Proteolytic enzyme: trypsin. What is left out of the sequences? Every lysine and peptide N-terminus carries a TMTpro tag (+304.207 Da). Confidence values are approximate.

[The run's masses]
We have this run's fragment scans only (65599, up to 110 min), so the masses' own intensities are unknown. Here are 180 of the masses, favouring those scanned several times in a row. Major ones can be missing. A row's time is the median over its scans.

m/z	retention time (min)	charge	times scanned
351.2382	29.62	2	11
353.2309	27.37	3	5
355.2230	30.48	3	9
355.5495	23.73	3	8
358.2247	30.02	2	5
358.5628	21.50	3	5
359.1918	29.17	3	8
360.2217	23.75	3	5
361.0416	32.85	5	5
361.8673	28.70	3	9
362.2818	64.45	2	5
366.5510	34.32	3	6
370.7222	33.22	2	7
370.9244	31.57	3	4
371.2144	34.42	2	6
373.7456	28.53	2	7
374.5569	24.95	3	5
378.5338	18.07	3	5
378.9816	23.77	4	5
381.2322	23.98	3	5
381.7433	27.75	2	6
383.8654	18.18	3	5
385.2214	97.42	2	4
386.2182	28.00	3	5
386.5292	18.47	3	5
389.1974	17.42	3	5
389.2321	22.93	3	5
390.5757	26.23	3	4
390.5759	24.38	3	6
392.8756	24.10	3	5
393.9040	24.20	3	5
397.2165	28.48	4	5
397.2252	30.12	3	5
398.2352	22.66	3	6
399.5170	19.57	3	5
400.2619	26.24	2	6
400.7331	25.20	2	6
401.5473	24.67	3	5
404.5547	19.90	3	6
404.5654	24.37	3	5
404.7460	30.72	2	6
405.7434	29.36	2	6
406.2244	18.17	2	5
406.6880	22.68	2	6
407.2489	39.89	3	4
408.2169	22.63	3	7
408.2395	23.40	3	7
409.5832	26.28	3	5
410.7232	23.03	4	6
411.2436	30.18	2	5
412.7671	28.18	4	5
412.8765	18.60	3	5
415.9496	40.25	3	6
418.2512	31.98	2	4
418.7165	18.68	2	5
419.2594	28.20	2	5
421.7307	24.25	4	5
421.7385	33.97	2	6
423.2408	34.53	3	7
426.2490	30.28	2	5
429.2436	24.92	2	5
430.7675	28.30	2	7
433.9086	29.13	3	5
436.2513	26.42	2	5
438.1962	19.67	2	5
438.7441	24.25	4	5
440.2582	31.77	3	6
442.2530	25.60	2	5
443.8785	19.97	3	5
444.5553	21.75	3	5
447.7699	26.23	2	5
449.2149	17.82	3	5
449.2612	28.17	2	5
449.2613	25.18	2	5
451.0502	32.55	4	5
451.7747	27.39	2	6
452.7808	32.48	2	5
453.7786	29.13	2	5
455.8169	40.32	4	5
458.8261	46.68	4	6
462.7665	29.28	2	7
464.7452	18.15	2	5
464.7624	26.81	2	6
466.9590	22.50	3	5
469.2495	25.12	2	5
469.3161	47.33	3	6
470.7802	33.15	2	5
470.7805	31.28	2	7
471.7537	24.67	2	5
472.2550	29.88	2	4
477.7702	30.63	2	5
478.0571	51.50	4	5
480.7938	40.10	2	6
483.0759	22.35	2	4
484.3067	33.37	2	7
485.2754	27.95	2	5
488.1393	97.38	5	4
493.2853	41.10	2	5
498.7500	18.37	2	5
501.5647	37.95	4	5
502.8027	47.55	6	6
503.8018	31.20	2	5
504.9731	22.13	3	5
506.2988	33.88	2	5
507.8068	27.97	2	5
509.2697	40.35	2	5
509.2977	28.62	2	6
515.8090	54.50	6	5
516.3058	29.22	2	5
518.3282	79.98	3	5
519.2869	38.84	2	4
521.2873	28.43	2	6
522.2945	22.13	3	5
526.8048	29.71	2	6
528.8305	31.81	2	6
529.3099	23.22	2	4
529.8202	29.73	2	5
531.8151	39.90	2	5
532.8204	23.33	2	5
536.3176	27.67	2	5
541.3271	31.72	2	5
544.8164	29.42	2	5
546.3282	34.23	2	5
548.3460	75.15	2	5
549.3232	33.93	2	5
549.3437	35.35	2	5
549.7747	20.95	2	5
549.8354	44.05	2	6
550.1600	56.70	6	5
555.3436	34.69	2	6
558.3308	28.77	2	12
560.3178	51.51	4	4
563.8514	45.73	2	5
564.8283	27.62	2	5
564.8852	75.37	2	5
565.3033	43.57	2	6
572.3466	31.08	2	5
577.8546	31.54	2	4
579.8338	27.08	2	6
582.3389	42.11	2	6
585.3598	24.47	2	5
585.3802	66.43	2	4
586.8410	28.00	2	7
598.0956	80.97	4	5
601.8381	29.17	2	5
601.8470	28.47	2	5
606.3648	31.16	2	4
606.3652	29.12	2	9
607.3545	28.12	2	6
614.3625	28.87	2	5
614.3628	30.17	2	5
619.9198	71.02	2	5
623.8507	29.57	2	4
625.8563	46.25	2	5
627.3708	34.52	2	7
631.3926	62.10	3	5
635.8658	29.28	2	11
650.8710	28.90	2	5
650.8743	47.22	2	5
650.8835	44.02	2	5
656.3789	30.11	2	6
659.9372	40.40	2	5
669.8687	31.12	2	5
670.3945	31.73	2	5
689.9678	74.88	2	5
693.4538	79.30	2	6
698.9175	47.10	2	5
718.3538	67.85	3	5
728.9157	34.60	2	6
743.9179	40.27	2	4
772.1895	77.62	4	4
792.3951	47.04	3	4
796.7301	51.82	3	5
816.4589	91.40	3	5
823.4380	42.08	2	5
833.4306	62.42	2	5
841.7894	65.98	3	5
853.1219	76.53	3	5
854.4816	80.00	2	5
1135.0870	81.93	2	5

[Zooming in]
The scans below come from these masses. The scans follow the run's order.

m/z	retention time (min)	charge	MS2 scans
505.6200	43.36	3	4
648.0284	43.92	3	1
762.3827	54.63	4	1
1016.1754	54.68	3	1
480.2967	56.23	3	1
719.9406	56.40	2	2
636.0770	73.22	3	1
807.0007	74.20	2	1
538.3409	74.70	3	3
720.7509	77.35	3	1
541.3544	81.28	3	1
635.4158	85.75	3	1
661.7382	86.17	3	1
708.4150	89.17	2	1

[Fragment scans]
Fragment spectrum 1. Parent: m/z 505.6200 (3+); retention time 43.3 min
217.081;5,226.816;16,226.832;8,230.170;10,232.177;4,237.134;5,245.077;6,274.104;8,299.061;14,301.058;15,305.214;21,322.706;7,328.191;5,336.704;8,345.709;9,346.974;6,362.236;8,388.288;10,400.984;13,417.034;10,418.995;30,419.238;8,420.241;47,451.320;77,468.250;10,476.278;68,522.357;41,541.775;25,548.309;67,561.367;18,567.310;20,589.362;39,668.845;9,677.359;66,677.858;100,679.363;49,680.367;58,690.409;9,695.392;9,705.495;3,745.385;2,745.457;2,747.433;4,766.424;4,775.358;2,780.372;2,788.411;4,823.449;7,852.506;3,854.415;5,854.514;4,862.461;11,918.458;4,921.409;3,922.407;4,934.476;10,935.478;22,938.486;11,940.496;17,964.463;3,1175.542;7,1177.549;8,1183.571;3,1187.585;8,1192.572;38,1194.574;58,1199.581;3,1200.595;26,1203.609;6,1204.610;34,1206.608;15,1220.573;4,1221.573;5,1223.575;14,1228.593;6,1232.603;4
Peptide: DFPRDEK - 0.55
Peak labels: {"y1": 451.32, "y6++": 548.31, "b1": 420.24, "intact tag": 305.21, "b2": 567.31, "b5++": 468.25, "y3": 695.39, "b5-NH3": 918.46}

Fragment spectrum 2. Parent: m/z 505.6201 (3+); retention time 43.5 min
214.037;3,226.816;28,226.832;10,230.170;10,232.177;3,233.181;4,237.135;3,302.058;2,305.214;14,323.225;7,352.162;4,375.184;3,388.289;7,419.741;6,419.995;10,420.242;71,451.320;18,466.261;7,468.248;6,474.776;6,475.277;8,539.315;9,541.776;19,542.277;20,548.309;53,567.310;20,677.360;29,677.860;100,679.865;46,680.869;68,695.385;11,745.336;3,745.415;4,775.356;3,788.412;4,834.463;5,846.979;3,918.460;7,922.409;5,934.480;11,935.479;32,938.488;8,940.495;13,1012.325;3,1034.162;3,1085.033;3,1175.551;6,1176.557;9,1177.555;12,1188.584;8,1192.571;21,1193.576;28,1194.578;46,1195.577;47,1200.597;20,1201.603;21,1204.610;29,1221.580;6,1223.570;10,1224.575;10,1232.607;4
Peptide: DFPRDEK - 0.80
Peak labels: {"b1": 420.24, "y6++": 548.31, "b2": 567.31, "y1": 451.32, "intact tag": 305.21, "y3": 695.39, "a2": 539.32, "b5-NH3": 918.46, "y5-NH3++": 466.26, "b5++": 468.25, "y5++": 474.78, "y4-NH3": 834.46}

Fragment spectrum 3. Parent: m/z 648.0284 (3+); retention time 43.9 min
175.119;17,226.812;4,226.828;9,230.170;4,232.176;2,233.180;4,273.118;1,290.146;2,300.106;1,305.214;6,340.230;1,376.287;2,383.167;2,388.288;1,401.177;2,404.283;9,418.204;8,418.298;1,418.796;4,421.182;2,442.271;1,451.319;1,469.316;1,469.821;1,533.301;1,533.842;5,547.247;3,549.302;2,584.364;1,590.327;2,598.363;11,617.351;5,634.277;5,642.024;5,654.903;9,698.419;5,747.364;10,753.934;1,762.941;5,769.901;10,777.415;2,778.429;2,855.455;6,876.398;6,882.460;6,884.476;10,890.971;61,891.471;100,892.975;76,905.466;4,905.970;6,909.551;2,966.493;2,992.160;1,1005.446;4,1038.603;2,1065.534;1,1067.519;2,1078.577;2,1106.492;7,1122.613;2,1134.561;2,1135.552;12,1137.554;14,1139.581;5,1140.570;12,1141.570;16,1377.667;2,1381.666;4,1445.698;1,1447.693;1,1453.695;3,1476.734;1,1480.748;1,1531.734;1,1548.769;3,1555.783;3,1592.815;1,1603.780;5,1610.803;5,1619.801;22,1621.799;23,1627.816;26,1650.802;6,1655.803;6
Peptide: VKTEELSEQDR - 0.99
Peak labels: {"y1": 175.12, "b5++": 598.36, "b10++": 884.48, "y6": 747.36, "y10++": 769.90, "b6++": 654.90, "b1": 404.28, "y3": 418.20, "y9": 1106.49, "y7": 876.40, "intact tag": 305.21, "b7++": 698.42, "y5": 634.28, "b4++": 533.84, "b8++": 762.94, "precursor-H2O+++": 642.02, "y8": 1005.45, "b2++": 418.80, "y4": 547.25, "a1": 376.29, "y3-NH3": 401.18, "y2": 290.15, "y2-NH3": 273.12, "b3++ 13C": 469.82, "b8-H2O++": 753.93, "b3++": 469.32}

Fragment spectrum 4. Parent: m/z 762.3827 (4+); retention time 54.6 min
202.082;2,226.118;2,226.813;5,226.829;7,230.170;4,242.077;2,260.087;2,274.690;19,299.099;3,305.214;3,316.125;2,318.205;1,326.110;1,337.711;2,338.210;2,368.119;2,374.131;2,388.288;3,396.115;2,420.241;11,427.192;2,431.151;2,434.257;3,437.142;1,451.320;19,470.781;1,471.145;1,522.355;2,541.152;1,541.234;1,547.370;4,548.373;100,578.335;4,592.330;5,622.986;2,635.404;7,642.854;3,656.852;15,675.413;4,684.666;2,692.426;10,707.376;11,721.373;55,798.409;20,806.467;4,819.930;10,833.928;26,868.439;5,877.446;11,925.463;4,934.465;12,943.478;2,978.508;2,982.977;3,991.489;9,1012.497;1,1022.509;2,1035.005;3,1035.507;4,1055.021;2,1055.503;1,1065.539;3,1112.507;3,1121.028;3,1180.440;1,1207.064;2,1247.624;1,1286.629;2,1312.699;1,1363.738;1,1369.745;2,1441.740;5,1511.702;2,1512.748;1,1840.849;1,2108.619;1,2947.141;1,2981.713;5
Peptide: DVRPPAGWEEPGASNNSGDNGSPK - 0.99
Peak labels: {"y2": 548.37, "b10++": 721.37, "b13++": 833.93, "b12++": 798.41, "y2++": 274.69, "y1": 451.32, "b9++": 656.85, "b15++": 934.47, "b1": 420.24, "b14++": 877.45, "y4": 692.43, "b16++": 991.49, "y3": 635.40, "b10": 1441.74, "b14-H2O++": 868.44, "b8++": 592.33, "b17++ 13C": 1035.51, "b3": 675.41, "y5": 806.47, "b15-H2O++": 925.46, "b16-NH3++": 982.98, "intact tag": 305.21, "b19++": 1121.03, "b17++": 1035.01, "b19-NH3++": 1112.51, "y8": 1065.54, "b3++": 338.21, "internal PGASN": 427.19, "internal SGD-H2O": 242.08, "internal SN": 202.08, "y7": 978.51, "internal NSGD": 374.13, "internal SGD": 260.09, "y4-H2O++": 337.71, "internal SNN": 316.13, "internal PAG": 226.12, "internal PGASNN": 541.23, "b9": 1312.70, "y3++": 318.21, "b6++": 470.78}

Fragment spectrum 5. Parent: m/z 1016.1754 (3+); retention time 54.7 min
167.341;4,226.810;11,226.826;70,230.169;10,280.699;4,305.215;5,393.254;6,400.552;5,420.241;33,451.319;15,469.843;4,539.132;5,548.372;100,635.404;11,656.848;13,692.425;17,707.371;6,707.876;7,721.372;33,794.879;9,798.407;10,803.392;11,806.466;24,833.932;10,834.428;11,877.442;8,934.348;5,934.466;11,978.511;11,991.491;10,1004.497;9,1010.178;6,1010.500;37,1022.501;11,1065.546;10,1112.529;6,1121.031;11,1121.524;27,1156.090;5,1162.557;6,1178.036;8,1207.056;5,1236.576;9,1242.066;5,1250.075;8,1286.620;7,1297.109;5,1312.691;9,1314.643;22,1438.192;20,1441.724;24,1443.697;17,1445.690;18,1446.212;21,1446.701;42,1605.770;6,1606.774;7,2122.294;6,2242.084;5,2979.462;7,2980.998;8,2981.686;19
Same neutral mass as scan 4, in a different charge state and at about the same time. Recurring here: that scan's b19++, y1, y2, y3, y4, y5, y7 and y8.
Peptide: DVRPPAGWEEPGASNNSGDNGSPK - 0.99
Peak labels: {"y2": 548.37, "precursor-NH3+++": 1010.50, "b10++": 721.37, "b1": 420.24, "b19++ 13C": 1121.52, "b10": 1441.72, "y5": 806.47, "y4": 692.43, "y1": 451.32, "b9++": 656.85, "y7": 978.51, "y14++": 803.39, "b15++": 934.47, "b13++ 13C": 834.43, "b19++": 1121.03, "y3": 635.40, "b16++": 991.49, "y8": 1065.55, "b13++": 833.93, "b12++": 798.41, "b9": 1312.69, "y14-NH3++": 794.88, "b14++": 877.44, "b22++": 1250.08, "b20++": 1178.04, "y14 13C": 1606.77, "y14": 1605.77, "y9-NH3": 1162.56, "precursor-H2O+++": 1010.18, "intact tag": 305.22}

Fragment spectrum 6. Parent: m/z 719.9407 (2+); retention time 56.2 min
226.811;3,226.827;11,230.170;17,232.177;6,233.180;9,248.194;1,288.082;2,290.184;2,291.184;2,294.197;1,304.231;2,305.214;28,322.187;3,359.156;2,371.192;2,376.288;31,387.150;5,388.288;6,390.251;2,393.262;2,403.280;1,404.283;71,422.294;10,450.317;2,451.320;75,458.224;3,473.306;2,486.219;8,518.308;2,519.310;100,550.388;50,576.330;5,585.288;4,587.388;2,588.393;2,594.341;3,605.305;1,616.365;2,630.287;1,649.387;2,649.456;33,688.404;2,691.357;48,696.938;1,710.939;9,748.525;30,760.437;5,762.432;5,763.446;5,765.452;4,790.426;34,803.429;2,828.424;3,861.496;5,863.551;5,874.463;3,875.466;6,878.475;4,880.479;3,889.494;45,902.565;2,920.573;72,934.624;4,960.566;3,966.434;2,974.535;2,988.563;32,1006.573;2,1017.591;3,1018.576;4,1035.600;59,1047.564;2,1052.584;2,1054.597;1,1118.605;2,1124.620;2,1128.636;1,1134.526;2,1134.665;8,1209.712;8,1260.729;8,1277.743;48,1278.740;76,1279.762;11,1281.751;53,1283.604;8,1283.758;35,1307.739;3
Peptide: VN[Deamidated]GDVVVK - 0.99
Peak labels: {"b2": 519.31, "y1": 451.32, "y6": 920.57, "b1": 404.28, "y7": 1035.60, "y2": 550.39, "b4": 691.36, "b6": 889.49, "b5": 790.43, "y3": 649.46, "b7": 988.56, "a1": 376.29, "y4": 748.53, "intact tag": 305.21, "precursor-H2O++": 710.94, "a6": 861.50, "a5": 762.43, "b3": 576.33, "y5": 863.55, "internal N[Deamidated]GDV": 387.15, "y7-NH3": 1018.58, "a7": 960.57, "y7-H2O": 1017.59, "y7++": 518.31, "internal GDVV": 371.19, "internal N[Deamidated]GD": 288.08, "y6-H2O": 902.57}

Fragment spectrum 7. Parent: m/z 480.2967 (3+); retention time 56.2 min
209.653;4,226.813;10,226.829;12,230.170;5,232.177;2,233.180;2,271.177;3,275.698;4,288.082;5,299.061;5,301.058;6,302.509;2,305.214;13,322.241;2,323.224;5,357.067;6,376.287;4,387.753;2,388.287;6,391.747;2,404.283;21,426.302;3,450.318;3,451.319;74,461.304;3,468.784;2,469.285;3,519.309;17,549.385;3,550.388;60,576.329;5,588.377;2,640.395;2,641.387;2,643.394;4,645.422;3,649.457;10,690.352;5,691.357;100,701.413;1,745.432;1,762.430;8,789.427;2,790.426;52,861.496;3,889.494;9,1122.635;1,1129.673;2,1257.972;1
The same neutral mass as scan 6, in a different charge state and at about the same time. Shared peaks include scan 6's b2, b3, b4, b5, b6, y1, y2 and y3.
Peptide: VN[Deamidated]GDVVVK - 0.99
Peak labels: {"b4": 691.36, "y1": 451.32, "y2": 550.39, "b5": 790.43, "b1": 404.28, "b2": 519.31, "intact tag": 305.21, "y3": 649.46, "b6": 889.49, "a5": 762.43, "b3": 576.33, "internal N[Deamidated]GD": 288.08, "a1": 376.29, "y2++": 275.70, "a6": 861.50}

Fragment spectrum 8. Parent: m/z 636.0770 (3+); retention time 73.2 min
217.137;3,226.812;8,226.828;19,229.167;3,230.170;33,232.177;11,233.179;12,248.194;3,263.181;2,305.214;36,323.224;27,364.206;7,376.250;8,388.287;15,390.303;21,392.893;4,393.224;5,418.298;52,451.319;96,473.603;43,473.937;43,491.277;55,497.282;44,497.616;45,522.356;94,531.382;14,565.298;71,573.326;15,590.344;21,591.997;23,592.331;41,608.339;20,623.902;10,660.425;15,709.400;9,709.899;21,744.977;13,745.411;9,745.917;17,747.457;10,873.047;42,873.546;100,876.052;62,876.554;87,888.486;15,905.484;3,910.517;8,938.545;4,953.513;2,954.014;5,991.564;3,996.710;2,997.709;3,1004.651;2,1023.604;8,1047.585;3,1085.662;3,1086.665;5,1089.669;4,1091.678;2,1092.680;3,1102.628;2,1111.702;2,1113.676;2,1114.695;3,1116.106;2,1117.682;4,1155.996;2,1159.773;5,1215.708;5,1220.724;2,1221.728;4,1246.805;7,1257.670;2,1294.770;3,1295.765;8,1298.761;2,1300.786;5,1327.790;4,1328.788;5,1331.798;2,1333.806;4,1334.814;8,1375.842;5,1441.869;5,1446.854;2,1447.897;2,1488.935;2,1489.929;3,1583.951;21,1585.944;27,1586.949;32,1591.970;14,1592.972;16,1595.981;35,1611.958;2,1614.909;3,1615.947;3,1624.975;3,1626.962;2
Peptide: IIESYLKK - 0.99
Peak labels: {"y1": 451.32, "b1": 418.30, "intact tag": 305.21, "a1": 390.30, "b3": 660.43, "b2": 531.38, "y7++": 744.98, "b4": 747.46, "y5++": 623.90, "b6": 1023.60, "b5": 910.52, "y5": 1246.81, "y6": 1375.84, "y4": 1159.77, "y7 13C": 1489.93, "y3 13C": 997.71, "y3": 996.71, "y7": 1488.94}

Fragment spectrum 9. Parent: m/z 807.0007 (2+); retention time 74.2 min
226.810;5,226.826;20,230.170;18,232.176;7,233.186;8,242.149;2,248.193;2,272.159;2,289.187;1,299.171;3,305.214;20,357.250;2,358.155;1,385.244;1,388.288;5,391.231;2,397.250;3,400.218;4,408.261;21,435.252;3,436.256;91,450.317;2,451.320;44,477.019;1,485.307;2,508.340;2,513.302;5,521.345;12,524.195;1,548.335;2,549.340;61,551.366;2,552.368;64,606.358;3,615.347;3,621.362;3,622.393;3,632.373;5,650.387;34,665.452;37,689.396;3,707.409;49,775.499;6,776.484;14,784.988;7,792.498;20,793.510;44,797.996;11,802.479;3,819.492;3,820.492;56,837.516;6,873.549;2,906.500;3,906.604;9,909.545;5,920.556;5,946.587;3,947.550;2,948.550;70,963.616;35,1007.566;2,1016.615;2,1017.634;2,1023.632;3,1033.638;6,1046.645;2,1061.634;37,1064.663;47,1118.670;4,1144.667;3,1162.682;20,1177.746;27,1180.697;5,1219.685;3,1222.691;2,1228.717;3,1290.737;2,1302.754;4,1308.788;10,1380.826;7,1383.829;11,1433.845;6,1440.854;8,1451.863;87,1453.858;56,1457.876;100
Peptide: MITGIQITK - 0.99
Peak labels: {"b1": 436.26, "b6": 948.55, "y2": 552.37, "b2": 549.34, "b5": 820.49, "b4": 707.41, "y7": 1064.66, "y4": 793.51, "y1": 451.32, "y3": 665.45, "b7": 1061.63, "y6": 963.62, "b3": 650.39, "y8": 1177.75, "a1": 408.26, "a5": 792.50, "intact tag": 305.21, "b8": 1162.68, "y4-NH3": 776.48, "a2": 521.35, "precursor-H2O++": 798.00, "y4-H2O": 775.50, "a7": 1033.64, "a6": 920.56, "b3-H2O": 632.37, "internal TGIQ": 400.22, "b4-H2O": 689.40, "b8-H2O": 1144.67, "internal GIQ": 299.17, "y6-NH3": 946.59, "a3": 622.39, "b5-H2O": 802.48, "y7-H2O": 1046.65, "internal IQ": 242.15, "internal ITG": 272.16, "internal ITGI": 385.24}

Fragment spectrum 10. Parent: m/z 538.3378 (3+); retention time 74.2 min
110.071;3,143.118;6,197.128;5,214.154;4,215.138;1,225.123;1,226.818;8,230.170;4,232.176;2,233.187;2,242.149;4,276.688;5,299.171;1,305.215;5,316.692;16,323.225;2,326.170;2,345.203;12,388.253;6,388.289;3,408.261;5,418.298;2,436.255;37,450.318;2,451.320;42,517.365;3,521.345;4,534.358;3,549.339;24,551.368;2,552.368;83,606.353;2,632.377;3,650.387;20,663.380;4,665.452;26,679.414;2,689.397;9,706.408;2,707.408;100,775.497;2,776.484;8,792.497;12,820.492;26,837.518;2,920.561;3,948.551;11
The same neutral mass as scan 9, in a different charge state and at about the same time. Recurring here: that scan's b2, b3, b4, b5, b6, y1, y2 and y3.
Peptide: MITGIQITK - 0.99
Peak labels: {"b4": 707.41, "y2": 552.37, "y1": 451.32, "b1": 436.26, "b5": 820.49, "y3": 665.45, "b2": 549.34, "b3": 650.39, "a5": 792.50, "b6": 948.55, "b4-H2O": 689.40, "y4-NH3": 776.48, "y4-H2O++": 388.25, "internal IT-H2O": 197.13, "intact tag": 305.22, "a1": 408.26, "y2++": 276.69, "internal IQ-CO": 214.15, "a2": 521.35, "internal IQ": 242.15, "b3-H2O": 632.38, "a6": 920.56, "y2-H2O": 534.36, "a4": 679.41, "y4-H2O": 775.50, "internal IT": 215.14, "internal GIQ": 299.17}

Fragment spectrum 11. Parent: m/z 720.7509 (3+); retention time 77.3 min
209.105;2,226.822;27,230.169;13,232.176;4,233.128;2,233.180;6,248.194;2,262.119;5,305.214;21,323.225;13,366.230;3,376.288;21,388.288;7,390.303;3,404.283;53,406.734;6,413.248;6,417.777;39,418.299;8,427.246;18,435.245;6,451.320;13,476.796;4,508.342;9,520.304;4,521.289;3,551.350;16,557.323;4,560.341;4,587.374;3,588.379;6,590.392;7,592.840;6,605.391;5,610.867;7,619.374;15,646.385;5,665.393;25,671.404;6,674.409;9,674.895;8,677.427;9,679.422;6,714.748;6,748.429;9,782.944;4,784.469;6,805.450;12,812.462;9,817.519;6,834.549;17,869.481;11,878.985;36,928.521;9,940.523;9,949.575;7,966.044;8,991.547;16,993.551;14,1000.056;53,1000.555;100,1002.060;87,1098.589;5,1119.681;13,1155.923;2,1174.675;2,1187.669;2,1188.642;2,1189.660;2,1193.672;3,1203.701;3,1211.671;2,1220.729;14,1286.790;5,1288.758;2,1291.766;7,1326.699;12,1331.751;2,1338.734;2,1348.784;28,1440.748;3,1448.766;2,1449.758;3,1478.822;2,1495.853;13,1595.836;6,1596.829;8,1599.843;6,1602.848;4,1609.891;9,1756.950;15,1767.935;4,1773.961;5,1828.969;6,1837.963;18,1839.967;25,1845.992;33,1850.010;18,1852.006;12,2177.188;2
Peptide: VFNFGATGIDNIKR - 0.99
Peak labels: {"b1": 404.28, "y4++": 417.78, "y13++": 878.99, "y10": 1348.78, "b3": 665.39, "intact tag": 305.21, "a1": 376.29, "y4": 834.55, "b2": 551.35, "y13": 1756.95, "y8": 1220.73, "y7": 1119.68, "y11": 1495.85, "b10": 1326.70, "y12++": 805.45, "b5": 869.48, "b4": 812.46, "y12": 1609.89, "b6": 940.52, "y11++": 748.43, "y10++": 674.90, "y2-NH3": 590.39, "y9": 1291.77, "y5": 949.58, "y8++": 610.87, "y4-NH3": 817.52, "a4": 784.47, "precursor-H2O+++": 714.75, "y9++": 646.39, "b8": 1098.59, "y7++": 560.34, "b9-H2O": 1193.67, "b11": 1440.75, "y8-NH3": 1203.70, "b9": 1211.67, "y11-NH3": 1478.82, "y10-NH3": 1331.75}

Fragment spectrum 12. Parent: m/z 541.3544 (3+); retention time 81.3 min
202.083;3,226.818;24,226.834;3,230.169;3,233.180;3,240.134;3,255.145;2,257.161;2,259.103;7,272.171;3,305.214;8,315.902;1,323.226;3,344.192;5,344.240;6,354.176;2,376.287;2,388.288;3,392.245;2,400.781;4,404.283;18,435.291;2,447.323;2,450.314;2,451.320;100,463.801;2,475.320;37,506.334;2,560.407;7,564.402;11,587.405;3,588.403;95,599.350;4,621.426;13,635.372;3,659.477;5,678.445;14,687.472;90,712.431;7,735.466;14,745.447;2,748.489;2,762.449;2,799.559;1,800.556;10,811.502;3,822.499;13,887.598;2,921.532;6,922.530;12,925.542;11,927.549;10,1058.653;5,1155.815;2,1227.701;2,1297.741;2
Peptide: VALVLSGGGIK - 0.99
Peak labels: {"y1": 451.32, "b3": 588.40, "b4": 687.47, "b2": 475.32, "b1": 404.28, "y4": 678.45, "y5": 735.47, "y6": 822.50, "y3": 621.43, "y2": 564.40, "b5": 800.56, "intact tag": 305.21, "internal SGGG": 259.10, "a3": 560.41, "a4": 659.48, "b9": 1058.65, "internal SGG": 202.08, "a1": 376.29, "a2": 447.32}

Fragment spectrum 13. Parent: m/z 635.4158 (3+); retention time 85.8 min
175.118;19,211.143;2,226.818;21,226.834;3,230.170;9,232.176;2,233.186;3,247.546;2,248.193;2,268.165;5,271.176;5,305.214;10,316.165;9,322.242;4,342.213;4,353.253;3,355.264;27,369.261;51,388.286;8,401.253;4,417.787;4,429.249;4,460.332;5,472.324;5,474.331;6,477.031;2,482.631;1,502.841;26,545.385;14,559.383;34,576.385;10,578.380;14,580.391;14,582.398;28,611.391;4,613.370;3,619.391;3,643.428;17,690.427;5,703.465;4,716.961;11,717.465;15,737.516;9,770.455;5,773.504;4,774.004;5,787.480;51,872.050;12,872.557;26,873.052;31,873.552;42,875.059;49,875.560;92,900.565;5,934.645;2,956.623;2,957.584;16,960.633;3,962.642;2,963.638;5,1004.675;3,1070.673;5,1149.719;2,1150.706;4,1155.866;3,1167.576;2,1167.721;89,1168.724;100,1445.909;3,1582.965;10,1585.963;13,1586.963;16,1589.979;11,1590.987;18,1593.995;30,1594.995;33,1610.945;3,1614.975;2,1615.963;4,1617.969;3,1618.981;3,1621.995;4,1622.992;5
Peptide: KPLGIPAFLAIR - 0.99
Peak labels: {"y11 13C": 1168.72, "y11": 1167.72, "y7": 787.48, "b1++": 369.26, "b5++": 559.38, "b4++": 502.84, "y1": 175.12, "b7++": 643.43, "y9": 957.58, "b8++ 13C": 717.47, "b8++": 716.96, "intact tag": 305.21, "internal PAF": 316.17, "b1": 737.52, "b3++": 474.33, "y8": 900.57, "y10": 1070.67, "y7-NH3": 770.46, "internal PLG": 268.17, "y4": 472.32, "y6": 690.43, "b9++ 13C": 774.00, "y2-NH3": 271.18, "y3-NH3": 342.21, "b9++": 773.50, "b2++": 417.79, "internal IPAF": 429.25, "y11-NH3": 1150.71, "y5": 619.39, "internal PAFLAI": 613.37, "b4": 1004.68}

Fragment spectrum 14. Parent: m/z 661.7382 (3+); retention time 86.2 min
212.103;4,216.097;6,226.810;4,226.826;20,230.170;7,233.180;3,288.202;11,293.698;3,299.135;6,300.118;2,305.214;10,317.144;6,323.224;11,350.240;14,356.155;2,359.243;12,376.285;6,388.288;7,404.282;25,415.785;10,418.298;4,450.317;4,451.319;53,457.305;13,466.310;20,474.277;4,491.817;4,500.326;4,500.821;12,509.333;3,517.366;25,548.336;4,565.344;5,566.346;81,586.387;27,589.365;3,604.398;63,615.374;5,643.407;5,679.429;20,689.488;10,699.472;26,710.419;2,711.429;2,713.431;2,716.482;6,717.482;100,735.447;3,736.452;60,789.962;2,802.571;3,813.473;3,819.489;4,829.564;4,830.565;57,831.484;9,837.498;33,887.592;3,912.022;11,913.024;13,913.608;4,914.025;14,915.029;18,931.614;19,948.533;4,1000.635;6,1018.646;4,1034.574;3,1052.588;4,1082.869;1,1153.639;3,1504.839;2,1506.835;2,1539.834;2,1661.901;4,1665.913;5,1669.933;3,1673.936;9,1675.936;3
Peptide: VISILTSQTGLDK - 0.99
Peak labels: {"b4": 717.48, "y2": 566.35, "b3": 604.40, "y4": 736.45, "b5": 830.57, "y1": 451.32, "y5": 837.50, "b3-H2O": 586.39, "b4-H2O": 699.47, "b2": 517.37, "b1": 404.28, "y3": 679.43, "b6": 931.61, "intact tag": 305.21, "a4": 689.49, "b7-H2O": 1000.64, "internal SQ": 216.10, "internal TSQ": 317.14, "internal TSQ-H2O": 299.14, "a1": 376.29, "b6-H2O": 913.61, "y6-H2O++": 474.28, "y6-NH3": 948.53, "b7": 1018.65, "y7": 1052.59, "y2-H2O": 548.34, "y5-H2O": 819.49, "a5": 802.57, "y7-H2O": 1034.57, "y8": 1153.64}

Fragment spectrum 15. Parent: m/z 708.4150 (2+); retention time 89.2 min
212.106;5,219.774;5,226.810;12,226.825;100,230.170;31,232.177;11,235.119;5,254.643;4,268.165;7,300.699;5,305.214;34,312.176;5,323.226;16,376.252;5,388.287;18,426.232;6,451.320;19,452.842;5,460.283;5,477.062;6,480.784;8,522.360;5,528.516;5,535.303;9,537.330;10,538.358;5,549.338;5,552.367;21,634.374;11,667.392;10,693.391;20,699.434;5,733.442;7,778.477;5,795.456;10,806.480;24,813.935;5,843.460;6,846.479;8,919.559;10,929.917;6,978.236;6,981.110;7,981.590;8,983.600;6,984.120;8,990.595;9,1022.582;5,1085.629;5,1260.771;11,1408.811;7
Peptide: unassigned

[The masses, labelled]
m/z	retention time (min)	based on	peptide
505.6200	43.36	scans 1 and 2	DFPRDEK (uncertain)
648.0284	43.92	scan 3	VKTEELSEQDR
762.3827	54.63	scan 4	DVRPPAGWEEPGASNNSGDNGSPK
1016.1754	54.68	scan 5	DVRPPAGWEEPGASNNSGDNGSPK
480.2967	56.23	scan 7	VN[Deamidated]GDVVVK
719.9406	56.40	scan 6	VN[Deamidated]GDVVVK
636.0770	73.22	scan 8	IIESYLKK
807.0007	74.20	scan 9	MITGIQITK
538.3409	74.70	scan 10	MITGIQITK
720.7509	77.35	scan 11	VFNFGATGIDNIKR
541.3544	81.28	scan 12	VALVLSGGGIK
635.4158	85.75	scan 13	KPLGIPAFLAIR
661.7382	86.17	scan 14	VISILTSQTGLDK
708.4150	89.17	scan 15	unknown